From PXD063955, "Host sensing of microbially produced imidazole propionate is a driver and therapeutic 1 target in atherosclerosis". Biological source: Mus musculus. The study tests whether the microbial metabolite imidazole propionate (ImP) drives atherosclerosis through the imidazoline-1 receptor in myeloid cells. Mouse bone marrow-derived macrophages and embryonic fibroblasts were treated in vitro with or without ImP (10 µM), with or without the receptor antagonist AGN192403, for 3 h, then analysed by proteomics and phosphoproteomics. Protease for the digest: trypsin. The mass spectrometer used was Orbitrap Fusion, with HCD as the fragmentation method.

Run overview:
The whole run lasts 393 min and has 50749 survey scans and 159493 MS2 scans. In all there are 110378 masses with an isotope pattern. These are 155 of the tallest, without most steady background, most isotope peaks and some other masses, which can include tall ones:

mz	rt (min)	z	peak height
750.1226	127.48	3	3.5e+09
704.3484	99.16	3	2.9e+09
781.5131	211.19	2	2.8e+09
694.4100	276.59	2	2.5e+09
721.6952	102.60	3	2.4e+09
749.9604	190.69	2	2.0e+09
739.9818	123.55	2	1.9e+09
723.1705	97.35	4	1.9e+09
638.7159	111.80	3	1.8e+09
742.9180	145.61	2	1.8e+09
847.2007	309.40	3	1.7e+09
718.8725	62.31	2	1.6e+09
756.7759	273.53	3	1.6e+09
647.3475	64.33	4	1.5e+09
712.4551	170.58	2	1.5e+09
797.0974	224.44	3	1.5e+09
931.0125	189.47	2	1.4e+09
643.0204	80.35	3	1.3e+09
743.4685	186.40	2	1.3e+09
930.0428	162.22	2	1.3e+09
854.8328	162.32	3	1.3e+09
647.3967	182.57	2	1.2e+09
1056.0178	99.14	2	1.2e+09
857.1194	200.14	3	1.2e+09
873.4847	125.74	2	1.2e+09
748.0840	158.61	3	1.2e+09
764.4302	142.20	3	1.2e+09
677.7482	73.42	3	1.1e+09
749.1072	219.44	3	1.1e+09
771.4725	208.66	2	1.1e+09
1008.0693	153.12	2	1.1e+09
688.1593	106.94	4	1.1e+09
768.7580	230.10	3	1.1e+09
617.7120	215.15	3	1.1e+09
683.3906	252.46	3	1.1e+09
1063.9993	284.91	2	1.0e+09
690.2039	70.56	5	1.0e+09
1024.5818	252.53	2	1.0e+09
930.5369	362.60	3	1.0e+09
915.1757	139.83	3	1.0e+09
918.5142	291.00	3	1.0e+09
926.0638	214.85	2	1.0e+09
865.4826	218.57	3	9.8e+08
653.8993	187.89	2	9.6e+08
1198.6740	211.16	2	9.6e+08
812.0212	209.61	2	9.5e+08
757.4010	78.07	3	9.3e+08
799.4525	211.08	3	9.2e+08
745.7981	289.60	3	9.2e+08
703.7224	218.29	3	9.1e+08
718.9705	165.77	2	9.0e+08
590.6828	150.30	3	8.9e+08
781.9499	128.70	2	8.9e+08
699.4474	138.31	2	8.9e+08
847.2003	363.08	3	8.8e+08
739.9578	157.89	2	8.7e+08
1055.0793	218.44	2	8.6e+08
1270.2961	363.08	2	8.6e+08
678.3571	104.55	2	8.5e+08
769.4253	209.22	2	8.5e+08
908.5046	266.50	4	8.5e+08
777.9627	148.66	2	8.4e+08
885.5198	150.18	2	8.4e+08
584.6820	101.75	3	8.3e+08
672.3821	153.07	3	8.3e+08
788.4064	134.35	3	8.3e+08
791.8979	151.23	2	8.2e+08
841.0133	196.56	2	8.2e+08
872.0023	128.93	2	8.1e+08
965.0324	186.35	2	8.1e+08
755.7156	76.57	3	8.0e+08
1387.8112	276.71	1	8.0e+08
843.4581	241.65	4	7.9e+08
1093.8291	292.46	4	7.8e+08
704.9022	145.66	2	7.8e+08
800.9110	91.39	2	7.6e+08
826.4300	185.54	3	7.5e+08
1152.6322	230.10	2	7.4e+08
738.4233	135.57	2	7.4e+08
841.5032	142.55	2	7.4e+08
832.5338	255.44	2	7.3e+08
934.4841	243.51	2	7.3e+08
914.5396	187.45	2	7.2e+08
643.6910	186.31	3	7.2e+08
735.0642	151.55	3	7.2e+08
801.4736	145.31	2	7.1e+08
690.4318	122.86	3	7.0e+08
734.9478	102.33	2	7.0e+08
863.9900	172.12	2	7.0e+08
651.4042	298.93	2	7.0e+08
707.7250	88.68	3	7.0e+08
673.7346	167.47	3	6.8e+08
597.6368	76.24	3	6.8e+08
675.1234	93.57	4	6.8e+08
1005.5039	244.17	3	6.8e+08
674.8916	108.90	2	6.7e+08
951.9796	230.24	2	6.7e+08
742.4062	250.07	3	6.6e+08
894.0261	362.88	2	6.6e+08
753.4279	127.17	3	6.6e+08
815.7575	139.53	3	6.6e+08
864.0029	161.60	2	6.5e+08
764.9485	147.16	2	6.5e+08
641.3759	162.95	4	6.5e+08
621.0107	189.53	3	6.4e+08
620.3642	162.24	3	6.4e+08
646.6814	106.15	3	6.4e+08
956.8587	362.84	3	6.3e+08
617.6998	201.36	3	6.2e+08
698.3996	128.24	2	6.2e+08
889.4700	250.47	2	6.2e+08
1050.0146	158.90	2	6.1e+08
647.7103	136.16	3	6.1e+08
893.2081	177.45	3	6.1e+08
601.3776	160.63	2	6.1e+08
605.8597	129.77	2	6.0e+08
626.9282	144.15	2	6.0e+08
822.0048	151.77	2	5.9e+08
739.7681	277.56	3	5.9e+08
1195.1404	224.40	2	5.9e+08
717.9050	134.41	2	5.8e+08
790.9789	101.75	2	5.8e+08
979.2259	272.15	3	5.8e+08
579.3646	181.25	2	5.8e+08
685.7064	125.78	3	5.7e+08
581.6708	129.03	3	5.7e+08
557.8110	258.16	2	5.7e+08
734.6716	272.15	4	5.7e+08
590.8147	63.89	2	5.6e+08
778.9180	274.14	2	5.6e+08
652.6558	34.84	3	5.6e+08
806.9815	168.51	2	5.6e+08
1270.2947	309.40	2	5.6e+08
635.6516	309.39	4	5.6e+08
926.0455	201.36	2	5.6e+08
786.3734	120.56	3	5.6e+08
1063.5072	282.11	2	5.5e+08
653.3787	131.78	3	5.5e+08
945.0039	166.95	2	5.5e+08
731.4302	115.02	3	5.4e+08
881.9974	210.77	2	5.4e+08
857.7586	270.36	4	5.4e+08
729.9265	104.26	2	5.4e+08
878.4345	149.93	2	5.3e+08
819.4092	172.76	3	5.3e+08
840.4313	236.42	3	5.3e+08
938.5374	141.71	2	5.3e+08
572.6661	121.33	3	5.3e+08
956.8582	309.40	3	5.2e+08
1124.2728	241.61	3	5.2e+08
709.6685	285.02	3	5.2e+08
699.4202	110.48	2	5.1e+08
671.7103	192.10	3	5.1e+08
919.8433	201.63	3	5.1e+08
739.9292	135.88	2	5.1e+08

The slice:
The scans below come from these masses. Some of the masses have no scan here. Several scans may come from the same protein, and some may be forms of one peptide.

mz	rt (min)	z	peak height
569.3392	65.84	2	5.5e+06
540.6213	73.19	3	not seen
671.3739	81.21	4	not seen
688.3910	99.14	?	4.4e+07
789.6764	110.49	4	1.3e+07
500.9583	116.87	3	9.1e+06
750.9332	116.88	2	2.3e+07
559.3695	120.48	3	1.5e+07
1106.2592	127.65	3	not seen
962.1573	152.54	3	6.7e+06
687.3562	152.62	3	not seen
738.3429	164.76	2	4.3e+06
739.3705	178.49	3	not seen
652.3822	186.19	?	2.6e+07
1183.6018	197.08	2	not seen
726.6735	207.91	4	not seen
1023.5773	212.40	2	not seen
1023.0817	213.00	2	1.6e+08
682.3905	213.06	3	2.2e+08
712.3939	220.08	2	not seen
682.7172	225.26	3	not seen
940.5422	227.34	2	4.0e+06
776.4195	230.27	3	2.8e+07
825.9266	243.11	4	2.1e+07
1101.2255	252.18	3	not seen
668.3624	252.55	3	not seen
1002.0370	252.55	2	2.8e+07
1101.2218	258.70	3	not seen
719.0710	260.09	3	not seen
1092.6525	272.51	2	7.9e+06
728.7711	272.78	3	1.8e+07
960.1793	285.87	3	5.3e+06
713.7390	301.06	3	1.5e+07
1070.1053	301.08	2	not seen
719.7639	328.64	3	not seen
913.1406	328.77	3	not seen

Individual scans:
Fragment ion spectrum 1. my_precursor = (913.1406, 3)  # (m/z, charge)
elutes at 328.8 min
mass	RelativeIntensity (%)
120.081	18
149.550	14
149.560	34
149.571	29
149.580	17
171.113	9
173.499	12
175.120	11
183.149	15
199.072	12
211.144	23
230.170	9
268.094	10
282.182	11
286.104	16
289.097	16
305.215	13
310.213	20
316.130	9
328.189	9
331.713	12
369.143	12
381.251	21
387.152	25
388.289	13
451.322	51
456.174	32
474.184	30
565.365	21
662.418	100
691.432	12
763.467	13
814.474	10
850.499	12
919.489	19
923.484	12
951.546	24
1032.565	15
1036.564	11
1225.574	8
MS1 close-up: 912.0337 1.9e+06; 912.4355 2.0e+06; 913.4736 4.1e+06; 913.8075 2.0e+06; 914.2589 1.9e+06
Peaks accounted for: 451.322 (y1 +K(tmtpro)), 565.365 (y2 +N), 662.418 (y3 +P), 331.713 (y3 2+), 763.467 (y4 +T), 850.499 (y5 +S), 951.546 (y6 +T), 199.072 (b2-H2O), 286.104 (b3-H2O), 387.152 (b4-H2O), 474.184 (b5-H2O), 171.113 (internal VA), 183.149 (internal LP-CO), 211.144 (internal LP), 289.097 (internal C(cam)Q), 310.213 (internal PLV), 316.130 (internal WE), 381.251 (internal PLVA), 305.215 (cleaved tag)
Assignment: (ac)-SSSTSWELPLVAVC(cam)QVTSTPNK(tmtpro)
Reliability: 90%
From: Deaminated glutathione amidase (Nit1, Q8VDK1)

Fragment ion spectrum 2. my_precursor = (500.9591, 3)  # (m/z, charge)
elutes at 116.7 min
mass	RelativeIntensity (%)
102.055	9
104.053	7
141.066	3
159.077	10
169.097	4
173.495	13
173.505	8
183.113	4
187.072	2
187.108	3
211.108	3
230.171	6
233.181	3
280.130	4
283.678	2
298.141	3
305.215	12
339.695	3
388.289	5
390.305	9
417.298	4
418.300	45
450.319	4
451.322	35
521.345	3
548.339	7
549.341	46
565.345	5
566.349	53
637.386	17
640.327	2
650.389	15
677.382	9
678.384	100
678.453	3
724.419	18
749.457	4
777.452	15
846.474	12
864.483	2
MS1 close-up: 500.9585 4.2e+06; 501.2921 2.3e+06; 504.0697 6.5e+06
Peaks accounted for: 451.322 (y1 +K(tmtpro)), 566.349 (y2 +D), 283.678 (y2 2+), 637.386 (y3 +A), 724.419 (y4 +S), 418.300 (b1 +(tmtpro)-L), 549.341 (b2 +M), 678.384 (b3 +E), 777.452 (b4 +V), 864.483 (b5 +S), 548.339 (y2-H2O), 846.474 (b5-H2O), 390.305 (a1), 521.345 (a2), 650.389 (a3), 749.457 (a4), 141.066 (internal SA-H2O), 159.077 (internal SA), 169.097 (internal VS-H2O), 187.072 (internal AD), 187.108 (internal VS), 102.055 (imm(E)), 104.053 (imm(M)), 305.215 (cleaved tag)
Assignment: (tmtpro)-LMEVSADK(tmtpro)
Reliability: 99%
From: Lupus La protein homolog (Ssb, P32067)

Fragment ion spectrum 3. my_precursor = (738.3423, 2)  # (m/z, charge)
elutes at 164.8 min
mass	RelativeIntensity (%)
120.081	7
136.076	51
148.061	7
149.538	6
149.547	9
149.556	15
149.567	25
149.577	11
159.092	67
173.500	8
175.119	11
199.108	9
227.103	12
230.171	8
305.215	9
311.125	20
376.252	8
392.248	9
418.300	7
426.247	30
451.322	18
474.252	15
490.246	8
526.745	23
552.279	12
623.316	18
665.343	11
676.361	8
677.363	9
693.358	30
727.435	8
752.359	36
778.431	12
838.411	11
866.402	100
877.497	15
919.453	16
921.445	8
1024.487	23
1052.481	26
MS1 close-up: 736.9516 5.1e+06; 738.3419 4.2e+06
Peaks accounted for: 148.061 (y1 +E), 311.125 (y2 +Y), 392.248 (b1 +(tmtpro)-S), 552.279 (b2 +C(cam)), 623.316 (b3 +A), 752.359 (b4 +Q(deam)), 866.402 (b5 +N), 1052.481 (b6 +W), 838.411 (a5), 1024.487 (a6), 136.076 (imm(Y)), 159.092 (imm(W)), 305.215 (cleaved tag)
Assignment: (tmtpro)-SC(cam)AQ(deam)NWIYE
Reliability: 98%
From: Nucleoside diphosphate kinase A (Nme1, P15532)

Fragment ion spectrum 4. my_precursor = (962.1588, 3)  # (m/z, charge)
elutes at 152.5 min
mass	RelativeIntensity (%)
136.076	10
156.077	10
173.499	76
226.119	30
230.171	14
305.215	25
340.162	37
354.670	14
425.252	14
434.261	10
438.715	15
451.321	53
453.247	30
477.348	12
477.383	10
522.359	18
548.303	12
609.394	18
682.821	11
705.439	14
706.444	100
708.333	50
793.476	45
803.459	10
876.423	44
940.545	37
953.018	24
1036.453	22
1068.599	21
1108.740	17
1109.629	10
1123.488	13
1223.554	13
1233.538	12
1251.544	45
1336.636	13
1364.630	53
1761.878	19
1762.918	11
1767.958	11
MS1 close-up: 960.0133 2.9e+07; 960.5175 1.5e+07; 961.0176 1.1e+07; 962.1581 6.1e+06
Peaks accounted for: 451.321 (y1 +K(tmtpro)), 522.359 (y2 +A), 609.394 (y3 +S), 706.444 (y4 +P), 793.476 (y5 +S), 940.545 (y6 +F), 1068.599 (y7 +Q), 434.261 (b1 +(tmtpro)-E), 548.303 (b2 +N), 708.333 (b3 +C(cam)), 876.423 (b5 +PA), 1036.453 (b6 +C(cam)), 1123.488 (b7 +S), 1251.544 (b8 +Q), 1364.630 (b9 +L), 1233.538 (b8-H2O), 1223.554 (a8), 1336.636 (a9), 226.119 (internal PQ), 340.162 (internal PQN), 453.247 (internal LPQN), 305.215 (cleaved tag)
Assignment: (tmtpro)-ENC(cam)PAC(cam)SQLPQNIQFSPSAK(tmtpro)
Reliability: 99%
From: NEDD8-activating enzyme E1 catalytic subunit (Uba3, Q8C878)

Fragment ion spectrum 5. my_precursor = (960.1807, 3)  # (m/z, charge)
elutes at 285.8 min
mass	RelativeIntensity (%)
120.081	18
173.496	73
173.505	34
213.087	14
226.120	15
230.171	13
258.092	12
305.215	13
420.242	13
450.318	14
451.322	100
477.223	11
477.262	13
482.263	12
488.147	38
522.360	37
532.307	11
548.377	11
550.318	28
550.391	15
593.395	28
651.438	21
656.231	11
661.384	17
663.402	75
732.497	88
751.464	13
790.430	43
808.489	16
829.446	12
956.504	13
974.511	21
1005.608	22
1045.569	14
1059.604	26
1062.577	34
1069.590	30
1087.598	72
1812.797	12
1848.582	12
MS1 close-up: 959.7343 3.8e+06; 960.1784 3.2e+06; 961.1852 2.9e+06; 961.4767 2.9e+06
Peaks accounted for: 451.322 (y1 +K(tmtpro)), 732.497 (y4 +PAL), 1005.608 (y6 +C(cam)L), 420.242 (b1 +(tmtpro)-D), 661.384 (b3 +LQ), 790.430 (b4 +E), 974.511 (b6 +PS), 1087.598 (b7 +I), 956.504 (b6-H2O), 1069.590 (b7-H2O), 1059.604 (a7), 488.147 (internal PDC(cam)D), 305.215 (cleaved tag)
Assignment: (tmtpro)-DLQEPSIPDC(cam)DVSIC(cam)LPALK(tmtpro)
Reliability: 85%
From: Checkpoint protein HUS1 (Hus1, Q8BQY8)

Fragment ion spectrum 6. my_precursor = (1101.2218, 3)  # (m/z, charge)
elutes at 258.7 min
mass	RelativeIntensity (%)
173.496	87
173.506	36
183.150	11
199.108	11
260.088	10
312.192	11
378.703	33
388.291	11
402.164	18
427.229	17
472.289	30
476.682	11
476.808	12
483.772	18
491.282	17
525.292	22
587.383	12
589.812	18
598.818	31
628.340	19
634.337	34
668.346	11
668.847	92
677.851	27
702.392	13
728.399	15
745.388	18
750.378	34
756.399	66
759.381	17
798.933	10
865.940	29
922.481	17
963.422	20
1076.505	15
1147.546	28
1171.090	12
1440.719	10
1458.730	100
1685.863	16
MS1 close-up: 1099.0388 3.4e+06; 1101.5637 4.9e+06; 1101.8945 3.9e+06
Peaks accounted for: 472.289 (y4), 963.422 (y8), 1076.505 (y9 +L), 1147.546 (y10 +A), 1458.730 (y13 +PTI), 1685.863 (y15 +NL), 491.282 (b2 +(tmtpro)-AD), 628.340 (b3 +H), 756.399 (b4 +Q), 378.703 (b4 2+), 427.229 (b5 2+ +P), 483.772 (b6 2+ +L), 598.818 (b8 2+ +TE), 634.337 (b9 2+ +A), 677.851 (b10 2+ +S), 759.381 (b11 2+ +Y), 865.940 (b13 2+ +VN), 922.481 (b14 2+ +L), 1440.719 (y13-H2O), 525.292 (b7-H2O 2+), 589.812 (b8-H2O 2+), 668.847 (b10-H2O 2+), 750.378 (b11-H2O 2+), 728.399 (a4), 199.108 (internal PT), 312.192 (internal PLT)
Assignment: (tmtpro)-ADHQPLTEASYVNLPTIALC(cam)N(deam)TDSPLR
Reliability: 90%
From: Small ribosomal subunit protein uS2 (Rpsa, P14206)

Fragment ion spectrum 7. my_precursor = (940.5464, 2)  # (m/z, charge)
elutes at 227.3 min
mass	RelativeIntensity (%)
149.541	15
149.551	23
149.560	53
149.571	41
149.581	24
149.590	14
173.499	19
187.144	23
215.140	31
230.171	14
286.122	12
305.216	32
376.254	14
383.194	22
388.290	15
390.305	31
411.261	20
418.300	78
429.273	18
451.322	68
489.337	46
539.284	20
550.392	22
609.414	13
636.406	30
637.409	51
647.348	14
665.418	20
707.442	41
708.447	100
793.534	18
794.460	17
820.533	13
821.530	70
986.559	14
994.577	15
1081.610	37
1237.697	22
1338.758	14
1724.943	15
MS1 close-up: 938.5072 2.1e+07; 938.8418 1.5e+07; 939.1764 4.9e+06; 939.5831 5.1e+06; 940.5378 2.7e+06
Peaks accounted for: 451.322 (y1 +K(tmtpro)), 550.392 (y2 +V), 665.418 (y3 +D), 794.460 (y4 +E), 994.577 (y6 +SL), 1081.610 (y7 +S), 1237.697 (y9 +GV), 1338.758 (y10 +T), 215.140 (b2 +TI), 429.273 (b4 +LT), 411.261 (b4-H2O), 187.144 (a2), 305.216 (cleaved tag)
Assignment: TILTLTGVSSLEDVK(tmtpro)
Reliability: 99%
From: Glycerol-3-phosphate phosphatase (Pgp, Q8CHP8)

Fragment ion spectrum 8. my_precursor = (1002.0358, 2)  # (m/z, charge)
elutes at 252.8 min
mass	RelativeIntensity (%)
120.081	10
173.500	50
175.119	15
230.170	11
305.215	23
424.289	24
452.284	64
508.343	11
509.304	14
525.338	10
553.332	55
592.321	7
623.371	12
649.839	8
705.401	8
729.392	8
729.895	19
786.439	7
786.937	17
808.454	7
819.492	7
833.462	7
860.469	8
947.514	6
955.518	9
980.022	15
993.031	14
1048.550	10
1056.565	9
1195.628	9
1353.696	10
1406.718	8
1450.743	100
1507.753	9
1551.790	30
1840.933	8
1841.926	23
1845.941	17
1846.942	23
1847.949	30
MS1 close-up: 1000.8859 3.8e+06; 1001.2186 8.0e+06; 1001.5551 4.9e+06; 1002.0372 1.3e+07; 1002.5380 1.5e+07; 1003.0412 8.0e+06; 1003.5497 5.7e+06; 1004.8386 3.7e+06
Peaks accounted for: 175.119 (y1 +R), 592.321 (y5), 705.401 (y6 +I), 833.462 (y7 +Q), 947.514 (y8 +N), 1048.550 (y9 +T), 1195.628 (y10 +F), 1353.696 (y12 +GT), 1450.743 (y13 +P), 1551.790 (y14 +T), 452.284 (b1 +(tmtpro)-F), 553.332 (b2 +T), 808.454 (b5 +PGT), 955.518 (b6 +F), 1056.565 (b7 +T), 424.289 (a1), 525.338 (a2), 993.031 (parent-H2O 2+), 120.081 (imm(F)), 305.215 (cleaved tag)
Assignment: (tmtpro)-FTPGTFTNQIQAAFR
Reliability: 99%
From: Small ribosomal subunit protein uS2 (Rpsa, P14206)

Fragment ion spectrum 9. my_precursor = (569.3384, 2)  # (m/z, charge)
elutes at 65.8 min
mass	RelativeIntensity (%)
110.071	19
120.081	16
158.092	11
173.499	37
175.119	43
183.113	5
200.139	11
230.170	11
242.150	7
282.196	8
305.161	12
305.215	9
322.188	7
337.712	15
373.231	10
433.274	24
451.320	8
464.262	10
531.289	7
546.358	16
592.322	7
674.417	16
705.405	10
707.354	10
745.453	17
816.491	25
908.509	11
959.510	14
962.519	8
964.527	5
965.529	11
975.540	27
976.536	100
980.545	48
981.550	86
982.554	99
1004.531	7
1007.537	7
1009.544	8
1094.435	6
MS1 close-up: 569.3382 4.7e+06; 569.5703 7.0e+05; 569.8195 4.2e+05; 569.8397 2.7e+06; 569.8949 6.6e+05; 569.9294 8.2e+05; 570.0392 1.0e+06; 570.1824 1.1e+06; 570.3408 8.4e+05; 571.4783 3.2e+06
Compared with scan 8, this peptide measures about 865.39 Da lighter. Recurring here: that scan's y1, y5 and y6.
Peaks accounted for: 175.119 (y1 +R), 322.188 (y2 +F), 464.262 (y4 +AA), 592.322 (y5 +Q), 705.405 (y6 +I), 433.274 (b1 +(tmtpro)-Q), 546.358 (b2 +I), 674.417 (b3 +Q), 745.453 (b4 +A), 816.491 (b5 +A), 158.092 (y1-NH3), 305.161 (y2-NH3), 120.081 (imm(F)), 305.215 (cleaved tag)
Assignment: (tmtpro)-QIQAAFR
Reliability: 99%
From: Small ribosomal subunit protein uS2 (Rpsa, P14206)

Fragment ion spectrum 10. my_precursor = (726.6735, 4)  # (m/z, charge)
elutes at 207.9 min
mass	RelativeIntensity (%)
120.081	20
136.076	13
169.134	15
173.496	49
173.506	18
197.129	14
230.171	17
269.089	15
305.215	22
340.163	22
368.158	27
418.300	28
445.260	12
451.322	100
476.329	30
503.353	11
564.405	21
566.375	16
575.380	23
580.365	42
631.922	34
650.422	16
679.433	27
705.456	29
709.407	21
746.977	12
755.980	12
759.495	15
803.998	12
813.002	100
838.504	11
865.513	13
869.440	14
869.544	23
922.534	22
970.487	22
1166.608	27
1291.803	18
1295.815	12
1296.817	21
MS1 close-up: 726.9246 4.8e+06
Peaks accounted for: 451.322 (y1 +K(tmtpro)), 580.365 (y2 +E), 709.407 (y3 +E), 869.440 (y4 +C(cam)), 970.487 (y5 +T), 1166.608 (y7 +PV), 418.300 (b1 +(tmtpro)-L), 476.329 (b3 2+ +TK(tmtpro)), 575.380 (b5 2+ +PT), 631.922 (b6 2+ +L), 705.456 (b7 2+ +F), 755.980 (b8 2+ +T), 813.002 (b9 2+ +N), 869.544 (b10 2+ +I), 566.375 (b5-H2O 2+), 746.977 (b8-H2O 2+), 803.998 (b9-H2O 2+), 169.134 (internal PV-CO), 197.129 (internal PV), 120.081 (imm(F)), 305.215 (cleaved tag)
Assignment: (tmtpro)-LTK(tmtpro)PTLFTNIPVTC(cam)EEK(tmtpro)
Reliability: 99%
From: Trafficking protein particle complex subunit 13 (Trappc13, Q3TIR1)

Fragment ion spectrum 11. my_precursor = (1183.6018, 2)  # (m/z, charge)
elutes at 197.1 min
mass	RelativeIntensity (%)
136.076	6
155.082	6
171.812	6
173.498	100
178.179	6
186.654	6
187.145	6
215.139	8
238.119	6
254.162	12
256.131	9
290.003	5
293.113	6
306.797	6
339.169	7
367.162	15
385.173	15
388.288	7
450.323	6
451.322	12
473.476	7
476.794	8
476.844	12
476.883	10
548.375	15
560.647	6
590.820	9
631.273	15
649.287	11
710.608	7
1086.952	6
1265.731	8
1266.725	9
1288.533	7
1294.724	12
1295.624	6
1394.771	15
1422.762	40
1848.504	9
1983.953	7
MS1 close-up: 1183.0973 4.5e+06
Peaks accounted for: -
Assignment: unknown

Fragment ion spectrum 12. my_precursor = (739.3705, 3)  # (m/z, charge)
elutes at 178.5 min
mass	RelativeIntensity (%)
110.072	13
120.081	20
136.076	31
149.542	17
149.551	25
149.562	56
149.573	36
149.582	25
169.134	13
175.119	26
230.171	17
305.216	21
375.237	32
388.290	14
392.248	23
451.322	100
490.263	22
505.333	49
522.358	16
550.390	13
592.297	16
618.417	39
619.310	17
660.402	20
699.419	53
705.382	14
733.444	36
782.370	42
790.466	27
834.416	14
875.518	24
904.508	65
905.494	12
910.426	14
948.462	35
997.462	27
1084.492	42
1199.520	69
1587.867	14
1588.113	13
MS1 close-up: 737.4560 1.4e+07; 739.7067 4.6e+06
Peaks accounted for: 175.119 (y1 +R), 375.237 (y3 +SL), 490.263 (y4 +D), 619.310 (y5 +E), 782.370 (y6 +Y), 910.426 (y7 +Q), 997.462 (y8 +S), 1084.492 (y9 +S), 1199.520 (y10 +D), 392.248 (b1 +(tmtpro)-S), 505.333 (b2 +L), 618.417 (b3 +L), 733.444 (b4 +D), 790.466 (b5 +G), 904.508 (b6 +N), 136.076 (imm(Y)), 305.216 (cleaved tag)
Assignment: (tmtpro)-SLLDGNIDSSQYEDSLR
Reliability: 99%
From: Paired amphipathic helix protein Sin3a (Sin3a, Q60520)

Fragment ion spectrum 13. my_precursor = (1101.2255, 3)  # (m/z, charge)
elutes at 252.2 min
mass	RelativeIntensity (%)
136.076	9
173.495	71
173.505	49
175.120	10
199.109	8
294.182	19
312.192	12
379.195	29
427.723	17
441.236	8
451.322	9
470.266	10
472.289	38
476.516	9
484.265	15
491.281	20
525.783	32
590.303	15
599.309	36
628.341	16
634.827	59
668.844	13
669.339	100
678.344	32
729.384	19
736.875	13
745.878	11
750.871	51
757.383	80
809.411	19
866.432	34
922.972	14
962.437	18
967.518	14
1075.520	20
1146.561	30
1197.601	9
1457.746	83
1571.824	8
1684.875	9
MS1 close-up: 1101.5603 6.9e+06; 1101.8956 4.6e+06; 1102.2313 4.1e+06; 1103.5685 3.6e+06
The same precursor as scan 6, but 7 min earlier. A modification may sit on another residue here, which would move the fragments between the two sites. Recurring here: that scan's b2, b3 and y4.
Peaks accounted for: 175.120 (y1 +R), 472.289 (y4 +SPL), 962.437 (y8), 1075.520 (y9 +L), 1146.561 (y10 +A), 1457.746 (y13 +PTI), 1684.875 (y15 +NL), 491.281 (b2 +(tmtpro)-AD), 628.341 (b3 +H), 757.383 (b4 +Q(deam)), 379.195 (b4 2+), 427.723 (b5 2+ +P), 967.518 (b6 +L), 484.265 (b6 2+), 1197.601 (b8 +TE), 599.309 (b8 2+), 634.827 (b9 2+ +A), 678.344 (b10 2+ +S), 809.411 (b12 2+ +YV), 866.432 (b13 2+ +N), 922.972 (b14 2+ +L), 525.783 (b7-H2O 2+), 590.303 (b8-H2O 2+), 669.339 (b10-H2O 2+), 750.871 (b11-H2O 2+), 729.384 (a4), 199.109 (internal PT), 294.182 (internal PLT-H2O), 312.192 (internal PLT), 441.236 (internal Q(deam)PLT), 136.076 (imm(Y))
Assignment: (tmtpro)-ADHQ(deam)PLTEASYVNLPTIALC(cam)NTDSPLR
Reliability: 99%
From: Small ribosomal subunit protein uS2 (Rpsa, P14206)

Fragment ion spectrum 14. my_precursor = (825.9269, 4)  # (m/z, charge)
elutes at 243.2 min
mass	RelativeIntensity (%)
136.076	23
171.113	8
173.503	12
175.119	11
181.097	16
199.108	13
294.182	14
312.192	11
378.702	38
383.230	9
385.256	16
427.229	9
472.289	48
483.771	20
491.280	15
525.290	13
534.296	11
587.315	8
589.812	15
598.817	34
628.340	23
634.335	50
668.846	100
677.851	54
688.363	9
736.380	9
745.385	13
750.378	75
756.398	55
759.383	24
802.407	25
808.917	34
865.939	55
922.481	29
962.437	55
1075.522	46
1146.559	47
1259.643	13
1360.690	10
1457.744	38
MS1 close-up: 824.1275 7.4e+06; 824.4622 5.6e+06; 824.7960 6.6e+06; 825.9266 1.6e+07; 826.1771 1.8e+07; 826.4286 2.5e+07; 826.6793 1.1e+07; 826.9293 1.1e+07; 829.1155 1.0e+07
Against scan 6, this peptide measures about 0.97 Da lighter. Recurring here: scan 6's b6 2+, b8 2+, b9 2+, b10 2+, b11 2+, b13 2+, b14 2+ and y4. Moved by the same mass: that scan's y8 to 962.437, y9 to 1075.522, y10 to 1146.559, y13 to 1457.744.
Peaks accounted for: 175.119 (y1 +R), 385.256 (y3 +PL), 472.289 (y4 +S), 587.315 (y5 +D), 688.363 (y6 +T), 802.407 (y7 +N), 962.437 (y8 +C(cam)), 1075.522 (y9 +L), 1146.559 (y10 +A), 1259.643 (y11 +I), 1360.690 (y12 +T), 1457.744 (y13 +P), 491.280 (b2 +(tmtpro)-AD), 628.340 (b3 +H), 756.398 (b4 +Q), 378.702 (b4 2+), 427.229 (b5 2+ +P), 483.771 (b6 2+ +L), 534.296 (b7 2+ +T), 598.817 (b8 2+ +E), 634.335 (b9 2+ +A), 677.851 (b10 2+ +S), 759.383 (b11 2+ +Y), 808.917 (b12 2+ +V), 865.939 (b13 2+ +N), 922.481 (b14 2+ +L), 525.290 (b7-H2O 2+), 589.812 (b8-H2O 2+), 668.846 (b10-H2O 2+), 750.378 (b11-H2O 2+), 171.113 (internal PT-CO), 181.097 (internal PT-H2O), 199.108 (internal PT), 294.182 (internal PLT-H2O), 312.192 (internal PLT), 383.230 (internal PTIA), 136.076 (imm(Y))
Assignment: (tmtpro)-ADHQPLTEASYVNLPTIALC(cam)NTDSPLR
Reliability: 99%
From: Small ribosomal subunit protein uS2 (Rpsa, P14206)

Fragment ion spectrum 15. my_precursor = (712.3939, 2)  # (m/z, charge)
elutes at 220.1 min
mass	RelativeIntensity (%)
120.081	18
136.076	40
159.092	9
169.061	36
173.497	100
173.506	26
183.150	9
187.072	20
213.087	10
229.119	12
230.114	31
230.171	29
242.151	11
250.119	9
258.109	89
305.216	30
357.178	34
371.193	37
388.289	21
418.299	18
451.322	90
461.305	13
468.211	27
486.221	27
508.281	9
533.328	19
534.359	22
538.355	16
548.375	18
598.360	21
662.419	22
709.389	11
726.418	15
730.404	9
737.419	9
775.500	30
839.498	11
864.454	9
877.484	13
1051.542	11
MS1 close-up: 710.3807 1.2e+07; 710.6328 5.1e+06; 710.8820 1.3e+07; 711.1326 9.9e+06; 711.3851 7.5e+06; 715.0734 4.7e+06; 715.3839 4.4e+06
Peaks accounted for: 451.322 (y1 +K(tmtpro)), 598.360 (y2 +M(ox)), 726.418 (y3 +Q), 839.498 (y4 +L), 187.072 (b2 +(ac)-SG), 258.109 (b3 +A), 371.193 (b4 +L), 486.221 (b5 +D), 534.359 (y2-CH4SO), 662.419 (y3-CH4SO), 709.389 (y3-NH3), 775.500 (y4-CH4SO), 169.061 (b2-H2O), 468.211 (b5-H2O), 230.114 (a3), 229.119 (internal LD), 242.151 (internal LQ), 357.178 (internal GALD), 305.216 (cleaved tag)
Assignment: (ac)-SGALDVLQM(ox)K(tmtpro)
Reliability: 99%
From: Small ribosomal subunit protein uS2 (Rpsa, P14206)

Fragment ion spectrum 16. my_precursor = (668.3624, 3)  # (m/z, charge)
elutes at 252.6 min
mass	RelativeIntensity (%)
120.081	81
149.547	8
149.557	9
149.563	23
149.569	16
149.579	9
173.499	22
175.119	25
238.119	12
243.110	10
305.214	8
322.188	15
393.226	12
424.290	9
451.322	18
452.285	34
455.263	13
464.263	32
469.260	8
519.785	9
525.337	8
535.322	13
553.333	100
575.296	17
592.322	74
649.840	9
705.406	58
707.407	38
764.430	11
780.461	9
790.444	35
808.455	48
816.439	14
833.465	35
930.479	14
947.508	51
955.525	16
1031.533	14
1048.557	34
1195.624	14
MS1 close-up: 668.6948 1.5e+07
Same neutral mass as scan 8, in a different charge state and at about the same time. Shared peaks include that scan's b6, y1, y5, y6, y7, y8, y9 and y10.
Peaks accounted for: 175.119 (y1 +R), 322.188 (y2 +F), 393.226 (y3 +A), 464.263 (y4 +A), 592.322 (y5 +Q), 705.406 (y6 +I), 833.465 (y7 +Q), 947.508 (y8 +N), 1048.557 (y9 +T), 1195.624 (y10 +F), 452.285 (b1 +(tmtpro)-F), 553.333 (b2 +T), 707.407 (b4 +PG), 808.455 (b5 +T), 955.525 (b6 +F), 575.296 (y5-NH3), 816.439 (y7-NH3), 930.479 (y8-NH3), 1031.533 (y9-NH3), 535.322 (b2-H2O), 790.444 (b5-H2O), 424.290 (a1), 525.337 (a2), 780.461 (a5), 243.110 (internal NQ), 120.081 (imm(F)), 305.214 (cleaved tag)
Assignment: (tmtpro)-FTPGTFTNQIQAAFR
Reliability: 99%
From: Small ribosomal subunit protein uS2 (Rpsa, P14206)

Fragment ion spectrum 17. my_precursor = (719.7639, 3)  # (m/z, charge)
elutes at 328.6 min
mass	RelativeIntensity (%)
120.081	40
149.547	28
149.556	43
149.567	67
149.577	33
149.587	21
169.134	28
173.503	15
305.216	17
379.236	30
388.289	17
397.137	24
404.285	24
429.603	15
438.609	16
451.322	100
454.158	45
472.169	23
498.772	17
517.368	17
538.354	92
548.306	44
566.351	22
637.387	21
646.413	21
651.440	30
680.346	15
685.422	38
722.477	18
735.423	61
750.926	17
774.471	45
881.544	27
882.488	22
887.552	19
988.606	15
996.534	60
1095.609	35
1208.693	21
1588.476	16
Peaks accounted for: 451.322 (y1 +K(tmtpro)), 538.354 (y2 +S), 651.440 (y3 +L), 722.477 (y4 +A), 735.423 (b4), 882.488 (b5 +F), 996.534 (b6 +N), 1095.609 (b7 +V), 1208.693 (b8 +I), 120.081 (imm(F)), 305.216 (cleaved tag)
Assignment: (tmtpro)-LTTDFNVIVQALSK(tmtpro)
Reliability: 99%
From: Lupus La protein homolog (Ssb, P32067)

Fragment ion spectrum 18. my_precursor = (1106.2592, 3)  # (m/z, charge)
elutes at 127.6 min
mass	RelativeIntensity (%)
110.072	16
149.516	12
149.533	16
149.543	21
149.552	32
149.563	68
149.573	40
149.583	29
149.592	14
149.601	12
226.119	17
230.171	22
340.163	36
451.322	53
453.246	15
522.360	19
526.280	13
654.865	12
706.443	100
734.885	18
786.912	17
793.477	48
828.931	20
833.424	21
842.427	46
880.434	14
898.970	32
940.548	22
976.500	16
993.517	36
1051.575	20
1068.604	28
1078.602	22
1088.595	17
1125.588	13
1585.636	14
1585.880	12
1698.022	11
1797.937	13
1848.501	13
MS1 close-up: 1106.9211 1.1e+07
Compared with scan 4, this peptide measures about 432.30 Da heavier. Recurring here: that scan's y1, y2, y4, y5, y6 and y7.
Peaks accounted for: 451.322 (y1 +K(tmtpro)), 522.360 (y2 +A), 706.443 (y4 +PS), 793.477 (y5 +S), 940.548 (y6 +F), 1068.604 (y7 +Q), 654.865 (b6 2+), 734.885 (b7 2+ +C(cam)), 842.427 (b9 2+ +SQ), 898.970 (b10 2+ +L), 1051.575 (y7-NH3), 833.424 (b9-H2O 2+), 226.119 (internal PQ), 340.163 (internal PQN), 453.246 (internal LPQN)
Assignment: (tmtpro)-K(tmtpro)ENC(cam)PAC(cam)SQLPQNIQFSPSAK(tmtpro)
Reliability: 99%
From: NEDD8-activating enzyme E1 catalytic subunit (Uba3, Q8C878)

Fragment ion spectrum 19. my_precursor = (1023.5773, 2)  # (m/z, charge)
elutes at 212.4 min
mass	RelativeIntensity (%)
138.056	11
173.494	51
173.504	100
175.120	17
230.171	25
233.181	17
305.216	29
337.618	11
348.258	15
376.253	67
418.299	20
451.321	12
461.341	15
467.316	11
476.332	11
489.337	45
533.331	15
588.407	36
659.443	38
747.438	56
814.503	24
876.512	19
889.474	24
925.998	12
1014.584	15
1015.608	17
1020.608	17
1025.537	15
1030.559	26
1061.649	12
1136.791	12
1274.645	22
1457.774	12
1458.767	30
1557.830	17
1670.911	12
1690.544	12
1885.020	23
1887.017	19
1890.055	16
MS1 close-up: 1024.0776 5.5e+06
Peaks accounted for: 175.120 (y1 +R), 747.438 (y7), 1030.559 (y10 +PAD), 1458.767 (y14), 1557.830 (y15 +V), 1670.911 (y16 +I), 376.253 (b1 +(tmtpro)-A), 489.337 (b2 +I), 588.407 (b3 +V), 659.443 (b4 +A), 348.258 (a1), 461.341 (a2), 1014.584 (parent-H2O 2+), 305.216 (cleaved tag)
Assignment: (tmtpro)-AIVAIEN(deam)PADVSVISSR
Reliability: 50%
Close rivals: (tmtpro)-AIVAIENPADVSVISSR picked at isotope +1 (prob. 35%)
A deamidated peptide is hard to tell from a heavier isotope of the unmodified one.
From: Small ribosomal subunit protein uS2 (Rpsa, P14206)

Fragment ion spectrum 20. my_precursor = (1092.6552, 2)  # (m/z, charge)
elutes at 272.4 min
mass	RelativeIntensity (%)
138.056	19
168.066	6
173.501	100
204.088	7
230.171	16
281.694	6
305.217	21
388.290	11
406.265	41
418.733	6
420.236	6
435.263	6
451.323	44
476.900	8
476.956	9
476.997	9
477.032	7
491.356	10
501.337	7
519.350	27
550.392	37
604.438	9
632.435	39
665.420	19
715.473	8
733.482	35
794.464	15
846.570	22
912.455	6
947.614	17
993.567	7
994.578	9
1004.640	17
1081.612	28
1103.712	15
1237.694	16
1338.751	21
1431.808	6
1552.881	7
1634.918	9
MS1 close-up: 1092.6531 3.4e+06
Compared with scan 7, this peptide measures about 304.22 Da heavier. The peaks in common include scan 7's y1, y2, y3, y4, y6, y7, y9 and y10. Shifted by that mass: scan 7's b2 to 519.350, b4 to 733.482.
Peaks accounted for: 451.323 (y1 +K(tmtpro)), 550.392 (y2 +V), 665.420 (y3 +D), 794.464 (y4 +E), 994.578 (y6 +SL), 1081.612 (y7 +S), 1237.694 (y9 +GV), 1338.751 (y10 +T), 1552.881 (y12 +TL), 406.265 (b1 +(tmtpro)-T), 519.350 (b2 +I), 632.435 (b3 +L), 733.482 (b4 +T), 846.570 (b5 +L), 947.614 (b6 +T), 1004.640 (b7 +G), 1103.712 (b8 +V), 1634.918 (b13), 501.337 (b2-H2O), 715.473 (b4-H2O), 491.356 (a2), 604.438 (a3), 305.217 (cleaved tag)
Assignment: (tmtpro)-TILTLTGVSSLEDVK(tmtpro)
Reliability: 99%
From: Glycerol-3-phosphate phosphatase (Pgp, Q8CHP8)

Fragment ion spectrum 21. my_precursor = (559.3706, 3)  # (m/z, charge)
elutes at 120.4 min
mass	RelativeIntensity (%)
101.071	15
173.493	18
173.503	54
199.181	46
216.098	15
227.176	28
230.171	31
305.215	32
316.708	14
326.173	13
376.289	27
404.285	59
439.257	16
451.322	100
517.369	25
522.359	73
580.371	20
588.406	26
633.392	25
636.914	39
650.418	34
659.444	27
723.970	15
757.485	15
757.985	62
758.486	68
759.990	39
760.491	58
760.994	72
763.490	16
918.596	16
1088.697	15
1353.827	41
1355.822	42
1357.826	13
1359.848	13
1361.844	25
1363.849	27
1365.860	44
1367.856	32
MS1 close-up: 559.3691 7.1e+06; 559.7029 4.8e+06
Peaks accounted for: 451.322 (y1 +K(tmtpro)), 580.371 (y6 2+), 636.914 (y7 2+ +L), 404.285 (b1 +(tmtpro)-V), 517.369 (b2 +L), 376.289 (a1), 305.215 (cleaved tag)
Assignment: (tmtpro)-VLPRRLWK(tmtpro)
Reliability: 55%
From: Checkpoint protein HUS1 (Hus1, Q8BQY8), if the peptide is right

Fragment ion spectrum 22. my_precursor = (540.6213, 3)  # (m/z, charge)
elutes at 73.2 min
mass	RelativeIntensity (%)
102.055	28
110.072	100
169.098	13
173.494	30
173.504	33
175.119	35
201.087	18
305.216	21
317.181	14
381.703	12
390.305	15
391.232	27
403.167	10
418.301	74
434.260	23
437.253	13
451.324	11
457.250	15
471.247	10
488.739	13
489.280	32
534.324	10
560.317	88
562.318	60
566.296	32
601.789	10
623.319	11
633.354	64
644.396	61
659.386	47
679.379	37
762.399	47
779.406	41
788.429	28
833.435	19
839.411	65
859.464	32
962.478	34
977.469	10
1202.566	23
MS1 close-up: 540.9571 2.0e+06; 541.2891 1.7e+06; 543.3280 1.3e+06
Peaks accounted for: 175.119 (y1 +R), 437.253 (y3 +YV), 566.296 (y4 +E), 679.379 (y5 +I), 839.411 (y6 +C(cam)), 488.739 (y7 2+ +H), 1202.566 (y9 +PE), 601.789 (y9 2+), 418.301 (b1 +(tmtpro)-L), 644.396 (b3 +PE), 391.232 (b4 2+ +H), 471.247 (b5 2+ +C(cam)), 390.305 (a1), 403.167 (internal C(cam)IE), 102.055 (imm(E)), 110.072 (imm(H)), 305.216 (cleaved tag)
Assignment: (tmtpro)-LPEHC(cam)IEYVR
Reliability: 99%
From: NEDD8-activating enzyme E1 catalytic subunit (Uba3, Q8C878)

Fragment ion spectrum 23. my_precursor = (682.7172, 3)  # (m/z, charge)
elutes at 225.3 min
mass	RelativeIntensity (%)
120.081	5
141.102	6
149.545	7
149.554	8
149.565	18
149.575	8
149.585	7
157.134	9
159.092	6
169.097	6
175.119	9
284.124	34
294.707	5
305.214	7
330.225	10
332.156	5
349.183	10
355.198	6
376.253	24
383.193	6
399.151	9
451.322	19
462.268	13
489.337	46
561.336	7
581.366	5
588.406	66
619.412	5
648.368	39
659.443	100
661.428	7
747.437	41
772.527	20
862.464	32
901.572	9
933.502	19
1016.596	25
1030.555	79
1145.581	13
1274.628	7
Peaks accounted for: 175.119 (y1 +R), 349.183 (y3 +SS), 462.268 (y4 +I), 561.336 (y5 +V), 648.368 (y6 +S), 747.437 (y7 +V), 862.464 (y8 +D), 933.502 (y9 +A), 1030.555 (y10 +P), 1145.581 (y11 +N(deam)), 1274.628 (y12 +E), 376.253 (b1 +(tmtpro)-A), 489.337 (b2 +I), 588.406 (b3 +V), 659.443 (b4 +A), 772.527 (b5 +I), 901.572 (b6 +E), 1016.596 (b7 +N(deam)), 332.156 (y3-NH3), 141.102 (internal PA-CO), 169.097 (internal PA), 284.124 (internal N(deam)PA), 383.193 (internal PADV), 399.151 (internal N(deam)PAD), 305.214 (cleaved tag)
Assignment: (tmtpro)-AIVAIEN(deam)PADVSVISSR
Reliability: 99%
From: Small ribosomal subunit protein uS2 (Rpsa, P14206)

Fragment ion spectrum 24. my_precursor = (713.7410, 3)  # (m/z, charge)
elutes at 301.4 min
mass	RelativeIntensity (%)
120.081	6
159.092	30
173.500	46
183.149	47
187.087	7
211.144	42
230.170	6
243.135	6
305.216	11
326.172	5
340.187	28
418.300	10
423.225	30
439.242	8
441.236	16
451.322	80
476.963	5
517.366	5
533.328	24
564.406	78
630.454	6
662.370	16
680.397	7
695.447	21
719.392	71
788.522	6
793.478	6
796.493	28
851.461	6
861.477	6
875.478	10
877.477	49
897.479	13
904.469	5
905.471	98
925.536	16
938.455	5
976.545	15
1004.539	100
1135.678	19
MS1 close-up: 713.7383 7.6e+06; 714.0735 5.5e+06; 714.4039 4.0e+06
Peaks accounted for: 451.322 (y1 +K(tmtpro)), 564.406 (y2 +I), 695.447 (y3 +M), 796.493 (y4 +T), 925.536 (y5 +E), 1135.678 (y7 +PL), 418.300 (b1 +(tmtpro)-L), 533.328 (b2 +D), 662.370 (b3 +E), 719.392 (b4 +G), 905.471 (b5 +W), 1004.539 (b6 +V), 877.477 (a5), 976.545 (a6), 183.149 (internal PL-CO), 211.144 (internal PL), 243.135 (internal LE), 340.187 (internal PLE), 441.236 (internal PLET), 159.092 (imm(W)), 305.216 (cleaved tag)
Assignment: (tmtpro)-LDEGWVPLETMIK(tmtpro)
Reliability: 99%
From: Lupus La protein homolog (Ssb, P32067)

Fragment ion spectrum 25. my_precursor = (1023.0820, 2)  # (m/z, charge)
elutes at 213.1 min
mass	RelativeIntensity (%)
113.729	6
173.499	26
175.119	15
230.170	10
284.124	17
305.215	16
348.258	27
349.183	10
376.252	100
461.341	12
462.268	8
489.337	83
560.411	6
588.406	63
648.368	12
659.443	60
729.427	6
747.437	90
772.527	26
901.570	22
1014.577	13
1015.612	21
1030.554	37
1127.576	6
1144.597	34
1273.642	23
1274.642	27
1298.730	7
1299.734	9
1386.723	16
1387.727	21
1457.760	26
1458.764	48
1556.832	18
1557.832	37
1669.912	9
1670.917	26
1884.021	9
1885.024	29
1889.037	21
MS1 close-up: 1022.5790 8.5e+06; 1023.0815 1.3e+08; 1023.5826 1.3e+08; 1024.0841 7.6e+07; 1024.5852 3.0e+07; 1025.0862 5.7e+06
Against scan 23, the neutral mass is about 0.98 Da lighter. Recurring here: that scan's b5, b6, y1, y3, y4, y6, y7 and y10. Moved by the same mass: scan 23's b7 to 1015.612, y11 to 1144.597, y12 to 1273.642.
Peaks accounted for: 175.119 (y1 +R), 349.183 (y3 +SS), 462.268 (y4 +I), 648.368 (y6 +SV), 747.437 (y7 +V), 1030.554 (y10 +PAD), 1144.597 (y11 +N), 1273.642 (y12 +E), 1386.723 (y13 +I), 1457.760 (y14 +A), 1556.832 (y15 +V), 1669.912 (y16 +I), 376.252 (b1 +(tmtpro)-A), 489.337 (b2 +I), 588.406 (b3 +V), 659.443 (b4 +A), 772.527 (b5 +I), 901.570 (b6 +E), 1015.612 (b7 +N), 1298.730 (b10 +PAD), 729.427 (y7-H2O), 1127.576 (y11-NH3), 348.258 (a1), 461.341 (a2), 560.411 (a3), 1014.577 (parent-NH3 2+), 284.124 (internal PAD), 305.215 (cleaved tag), 1274.642 (y12 iso1), 1299.734 (b10 iso1), 1387.727 (y13 iso1)
Assignment: (tmtpro)-AIVAIENPADVSVISSR
Reliability: 99%
From: Small ribosomal subunit protein uS2 (Rpsa, P14206)

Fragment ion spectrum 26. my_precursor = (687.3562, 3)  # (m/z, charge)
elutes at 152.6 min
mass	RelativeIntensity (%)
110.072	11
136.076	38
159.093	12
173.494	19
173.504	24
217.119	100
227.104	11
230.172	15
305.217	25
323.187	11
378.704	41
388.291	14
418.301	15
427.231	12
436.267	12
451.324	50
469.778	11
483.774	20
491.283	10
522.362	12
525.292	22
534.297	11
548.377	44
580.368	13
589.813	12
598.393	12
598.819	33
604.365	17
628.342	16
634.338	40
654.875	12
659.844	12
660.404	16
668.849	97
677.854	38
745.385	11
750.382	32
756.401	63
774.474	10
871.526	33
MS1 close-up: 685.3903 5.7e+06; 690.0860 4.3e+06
Relative to scan 14, this peptide measures about 1240.63 Da lighter. Recurring here: that scan's b4, b4 2+, b5 2+, b6 2+, b7 2+, b8 2+, b9 2+ and b10 2+.
Peaks accounted for: 217.119 (y2 +PT), 491.283 (b2 +(tmtpro)-AD), 628.342 (b3 +H), 756.401 (b4 +Q), 378.704 (b4 2+), 427.231 (b5 2+ +P), 483.774 (b6 2+ +L), 534.297 (b7 2+ +T), 598.819 (b8 2+ +E), 634.338 (b9 2+ +A), 677.854 (b10 2+ +S), 525.292 (b7-H2O 2+), 589.813 (b8-H2O 2+), 668.849 (b10-H2O 2+), 750.382 (b11-H2O 2+), 110.072 (imm(H)), 136.076 (imm(Y)), 305.217 (cleaved tag)
Assignment: (tmtpro)-ADHQPLTEASYVNLPT
Reliability: 99%
From: Small ribosomal subunit protein uS2 (Rpsa, P14206)

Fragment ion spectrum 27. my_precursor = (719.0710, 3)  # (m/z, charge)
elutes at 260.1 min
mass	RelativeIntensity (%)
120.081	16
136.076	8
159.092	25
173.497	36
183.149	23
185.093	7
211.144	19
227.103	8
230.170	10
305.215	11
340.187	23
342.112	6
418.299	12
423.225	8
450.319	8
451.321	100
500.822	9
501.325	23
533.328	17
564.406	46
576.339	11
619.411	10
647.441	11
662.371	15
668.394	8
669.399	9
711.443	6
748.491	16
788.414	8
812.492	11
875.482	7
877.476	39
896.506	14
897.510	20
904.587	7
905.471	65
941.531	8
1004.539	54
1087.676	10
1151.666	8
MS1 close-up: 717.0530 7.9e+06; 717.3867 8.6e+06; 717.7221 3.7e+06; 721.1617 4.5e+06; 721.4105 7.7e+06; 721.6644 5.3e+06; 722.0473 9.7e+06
Against scan 24, the neutral mass is about 15.99 Da heavier. Shared peaks include that scan's b1, b2, b3, b5, b6, y1 and y2. Moved by the same mass: scan 24's y3 to 711.443, y4 to 812.492, y5 to 941.531, y7 to 1151.666.
Peaks accounted for: 451.321 (y1 +K(tmtpro)), 564.406 (y2 +I), 711.443 (y3 +M(ox)), 812.492 (y4 +T), 941.531 (y5 +E), 1151.666 (y7 +PL), 576.339 (y7 2+), 418.299 (b1 +(tmtpro)-L), 533.328 (b2 +D), 662.371 (b3 +E), 905.471 (b5 +GW), 1004.539 (b6 +V), 647.441 (y3-CH4SO), 748.491 (y4-CH4SO), 1087.676 (y7-CH4SO), 877.476 (a5), 183.149 (internal PL-CO), 211.144 (internal PL), 340.187 (internal PLE), 159.092 (imm(W)), 305.215 (cleaved tag)
Assignment: (tmtpro)-LDEGWVPLETM(ox)IK(tmtpro)
Reliability: 99%
From: Lupus La protein homolog (Ssb, P32067)

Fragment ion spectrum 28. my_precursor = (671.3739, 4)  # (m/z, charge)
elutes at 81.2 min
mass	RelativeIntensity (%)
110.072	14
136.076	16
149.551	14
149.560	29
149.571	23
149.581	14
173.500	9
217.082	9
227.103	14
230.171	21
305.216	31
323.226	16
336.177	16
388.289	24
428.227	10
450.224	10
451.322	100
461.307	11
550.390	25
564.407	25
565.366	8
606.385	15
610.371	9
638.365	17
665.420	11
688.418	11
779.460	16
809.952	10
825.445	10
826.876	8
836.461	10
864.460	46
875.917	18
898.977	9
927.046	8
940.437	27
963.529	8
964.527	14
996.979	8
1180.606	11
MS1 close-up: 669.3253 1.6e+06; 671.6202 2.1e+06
Peaks accounted for: 451.322 (y1 +K(tmtpro)), 550.390 (y2 +V), 665.420 (y3 +D), 779.460 (y4 +N), 606.385 (y5 2+ +K(tmtpro)), 809.952 (y8 2+ +DEY), 428.227 (b4), 638.365 (b6 +PL), 864.460 (b8 +PE), 963.529 (b9 +V), 610.371 (a6), 836.461 (a8), 825.445 (internal YK(tmtpro)ND), 136.076 (imm(Y)), 305.216 (cleaved tag)
Assignment: SPSRPLPEVTDEYK(tmtpro)NDVK(tmtpro)
Reliability: 99%
From: Lupus La protein homolog (Ssb, P32067)

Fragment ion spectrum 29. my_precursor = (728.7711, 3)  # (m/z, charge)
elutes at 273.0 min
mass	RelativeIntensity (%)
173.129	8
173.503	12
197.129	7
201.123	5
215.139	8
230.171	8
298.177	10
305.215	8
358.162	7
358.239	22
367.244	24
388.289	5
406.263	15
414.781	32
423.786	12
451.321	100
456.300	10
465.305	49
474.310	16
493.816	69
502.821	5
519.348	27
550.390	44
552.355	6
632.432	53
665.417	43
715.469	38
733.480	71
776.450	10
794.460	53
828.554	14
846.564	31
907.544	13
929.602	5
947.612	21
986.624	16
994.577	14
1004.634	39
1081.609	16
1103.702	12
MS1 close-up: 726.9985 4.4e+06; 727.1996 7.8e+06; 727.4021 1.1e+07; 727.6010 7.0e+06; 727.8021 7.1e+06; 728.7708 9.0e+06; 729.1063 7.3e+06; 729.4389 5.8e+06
The same neutral mass as scan 20, at another charge. The peaks in common include that scan's b7, b8, y1, y2, y3, y4, y6 and y7.
Peaks accounted for: 451.321 (y1 +K(tmtpro)), 550.390 (y2 +V), 665.417 (y3 +D), 794.460 (y4 +E), 907.544 (y5 +L), 994.577 (y6 +S), 1081.609 (y7 +S), 406.263 (b1 +(tmtpro)-T), 519.348 (b2 +I), 632.432 (b3 +L), 733.480 (b4 +T), 846.564 (b5 +L), 947.612 (b6 +T), 1004.634 (b7 +G), 1103.702 (b8 +V), 776.450 (y4-H2O), 715.469 (b4-H2O), 828.554 (b5-H2O), 929.602 (b6-H2O), 986.624 (b7-H2O), 173.129 (internal SL-CO), 197.129 (internal LT-H2O), 201.123 (internal SL), 215.139 (internal LT), 358.162 (internal LED), 305.215 (cleaved tag)
Assignment: (tmtpro)-TILTLTGVSSLEDVK(tmtpro)
Reliability: 99%
From: Glycerol-3-phosphate phosphatase (Pgp, Q8CHP8)

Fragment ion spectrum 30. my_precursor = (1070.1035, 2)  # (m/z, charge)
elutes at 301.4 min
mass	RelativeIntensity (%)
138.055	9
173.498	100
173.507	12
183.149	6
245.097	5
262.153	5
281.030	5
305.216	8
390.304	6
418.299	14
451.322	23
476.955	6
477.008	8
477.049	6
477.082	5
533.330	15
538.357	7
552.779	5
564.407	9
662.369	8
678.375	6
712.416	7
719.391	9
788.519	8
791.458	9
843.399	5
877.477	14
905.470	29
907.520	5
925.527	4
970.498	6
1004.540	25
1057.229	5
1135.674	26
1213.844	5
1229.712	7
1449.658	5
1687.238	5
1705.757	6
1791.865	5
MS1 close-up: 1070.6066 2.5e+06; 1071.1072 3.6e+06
Same neutral mass as scan 24, in a different charge state and at about the same time. Recurring here: that scan's b2, b3, b4, b5, b6, y1, y2 and y7.
Peaks accounted for: 451.322 (y1 +K(tmtpro)), 564.407 (y2 +I), 1135.674 (y7), 418.299 (b1 +(tmtpro)-L), 533.330 (b2 +D), 662.369 (b3 +E), 719.391 (b4 +G), 905.470 (b5 +W), 1004.540 (b6 +V), 907.520 (y5-H2O), 390.304 (a1), 877.477 (a5), 305.216 (cleaved tag)
Assignment: (tmtpro)-LDEGWVPLETMIK(tmtpro)
Reliability: 99%
From: Lupus La protein homolog (Ssb, P32067)

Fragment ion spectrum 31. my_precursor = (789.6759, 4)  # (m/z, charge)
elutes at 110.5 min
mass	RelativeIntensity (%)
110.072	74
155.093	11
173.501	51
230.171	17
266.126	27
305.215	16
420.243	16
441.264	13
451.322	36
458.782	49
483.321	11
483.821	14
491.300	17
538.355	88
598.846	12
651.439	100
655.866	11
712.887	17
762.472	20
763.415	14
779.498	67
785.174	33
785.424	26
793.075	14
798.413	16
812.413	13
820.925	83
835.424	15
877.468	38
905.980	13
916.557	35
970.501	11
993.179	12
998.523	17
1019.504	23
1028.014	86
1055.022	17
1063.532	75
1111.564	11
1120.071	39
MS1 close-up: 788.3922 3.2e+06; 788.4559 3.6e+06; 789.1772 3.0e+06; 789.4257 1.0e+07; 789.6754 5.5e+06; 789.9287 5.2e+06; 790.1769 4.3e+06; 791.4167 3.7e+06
Peaks accounted for: 451.322 (y1 +K(tmtpro)), 538.355 (y2 +S), 651.439 (y3 +L), 779.498 (y4 +Q), 916.557 (y5 +H), 458.782 (y5 2+), 420.243 (b1 +(tmtpro)-D), 491.300 (b3 2+ +K(tmtpro)E), 598.846 (b5 2+ +TN), 655.866 (b6 2+ +N), 712.887 (b7 2+ +N), 763.415 (b8 2+ +T), 820.925 (b9 2+ +D), 877.468 (b10 2+ +L), 905.980 (b11 2+ +G), 970.501 (b12 2+ +E), 1028.014 (b13 2+ +D), 1063.532 (b14 2+ +A), 1120.071 (b15 2+ +I), 835.424 (b17 3+ +HQ), 762.472 (y4-NH3), 812.413 (b9-NH3 2+), 1019.504 (b13-NH3 2+), 1055.022 (b14-NH3 2+), 1111.564 (b15-NH3 2+), 785.174 (parent-NH3 4+), 266.126 (internal HQ), 110.072 (imm(H)), 305.215 (cleaved tag), 785.424 (parent-NH3 4+ iso1)
Assignment: (tmtpro)-DK(tmtpro)ETNNNTDLGEDAIHQLSK(tmtpro) picked at isotope +1
Reliability: 99%
From: WD repeat-containing protein 75 (Wdr75, Q3U821)

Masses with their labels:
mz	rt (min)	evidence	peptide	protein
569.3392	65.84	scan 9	(tmtpro)-QIQAAFR	Rpsa
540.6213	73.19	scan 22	(tmtpro)-LPEHC(cam)IEYVR	Uba3
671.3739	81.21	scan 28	SPSRPLPEVTDEYK(tmtpro)NDVK(tmtpro)	Ssb
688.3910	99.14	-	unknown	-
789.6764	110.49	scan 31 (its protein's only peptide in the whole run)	(tmtpro)-DK(tmtpro)ETNNNTDLGEDAIHQLSK(tmtpro) picked at isotope +1	Wdr75 (rests on one peptide)
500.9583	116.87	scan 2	(tmtpro)-LMEVSADK(tmtpro)	Ssb
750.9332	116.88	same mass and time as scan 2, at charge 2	(tmtpro)-LMEVSADK(tmtpro)	Ssb
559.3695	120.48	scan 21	(tmtpro)-VLPRRLWK(tmtpro) (uncertain)	Hus1, if the peptide is right
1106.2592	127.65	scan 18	(tmtpro)-K(tmtpro)ENC(cam)PAC(cam)SQLPQNIQFSPSAK(tmtpro)	Uba3
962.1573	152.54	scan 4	(tmtpro)-ENC(cam)PAC(cam)SQLPQNIQFSPSAK(tmtpro)	Uba3
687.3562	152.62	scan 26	(tmtpro)-ADHQPLTEASYVNLPT	Rpsa
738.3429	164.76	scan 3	(tmtpro)-SC(cam)AQ(deam)NWIYE	Nme1
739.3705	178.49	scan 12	(tmtpro)-SLLDGNIDSSQYEDSLR	Sin3a
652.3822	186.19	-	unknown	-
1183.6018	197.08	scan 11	unknown	-
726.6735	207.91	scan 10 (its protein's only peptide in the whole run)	(tmtpro)-LTK(tmtpro)PTLFTNIPVTC(cam)EEK(tmtpro)	Trappc13 (rests on one peptide)
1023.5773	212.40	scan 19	(tmtpro)-AIVAIEN(deam)PADVSVISSR (uncertain)	Rpsa
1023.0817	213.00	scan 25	(tmtpro)-AIVAIENPADVSVISSR	Rpsa
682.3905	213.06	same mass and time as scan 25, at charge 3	(tmtpro)-AIVAIENPADVSVISSR	Rpsa
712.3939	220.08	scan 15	(ac)-SGALDVLQM(ox)K(tmtpro)	Rpsa
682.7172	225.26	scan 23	(tmtpro)-AIVAIEN(deam)PADVSVISSR	Rpsa
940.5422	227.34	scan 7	TILTLTGVSSLEDVK(tmtpro)	Pgp
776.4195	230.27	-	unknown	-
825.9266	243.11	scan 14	(tmtpro)-ADHQPLTEASYVNLPTIALC(cam)NTDSPLR	Rpsa
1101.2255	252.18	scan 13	(tmtpro)-ADHQ(deam)PLTEASYVNLPTIALC(cam)NTDSPLR	Rpsa
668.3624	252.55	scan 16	(tmtpro)-FTPGTFTNQIQAAFR	Rpsa
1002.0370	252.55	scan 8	(tmtpro)-FTPGTFTNQIQAAFR	Rpsa
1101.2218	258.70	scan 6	(tmtpro)-ADHQPLTEASYVNLPTIALC(cam)N(deam)TDSPLR	Rpsa
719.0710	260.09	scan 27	(tmtpro)-LDEGWVPLETM(ox)IK(tmtpro)	Ssb
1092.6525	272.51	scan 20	(tmtpro)-TILTLTGVSSLEDVK(tmtpro)	Pgp
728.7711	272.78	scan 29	(tmtpro)-TILTLTGVSSLEDVK(tmtpro)	Pgp
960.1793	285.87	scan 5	(tmtpro)-DLQEPSIPDC(cam)DVSIC(cam)LPALK(tmtpro)	Hus1
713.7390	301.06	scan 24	(tmtpro)-LDEGWVPLETMIK(tmtpro)	Ssb
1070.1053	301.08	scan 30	(tmtpro)-LDEGWVPLETMIK(tmtpro)	Ssb
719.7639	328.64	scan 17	(tmtpro)-LTTDFNVIVQALSK(tmtpro)	Ssb
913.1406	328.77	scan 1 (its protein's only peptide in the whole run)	(ac)-SSSTSWELPLVAVC(cam)QVTSTPNK(tmtpro)	Nit1 (rests on one peptide)

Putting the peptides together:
- Scans 2, 17, 24, 27, 28 and 30: 4 peptides of Lupus La protein homolog (Ssb, P32067). These scans cover residues 42-54, 61-74, 79-86 and 92-109 of its 415 residues.
- Scans 4, 18 and 22: 3 peptides of NEDD8-activating enzyme E1 catalytic subunit (Uba3, Q8C878). These scans cover residues 245-254 and 361-381 of its 462 residues.
- Scans 6, 8, 9, 13, 14, 15, 16, 19, 23, 25 and 26: 6 peptides of Small ribosomal subunit protein uS2 (Rpsa, P14206). These scans cover residues 2-11, 64-80, 103-117 and 129-155 of its 295 residues.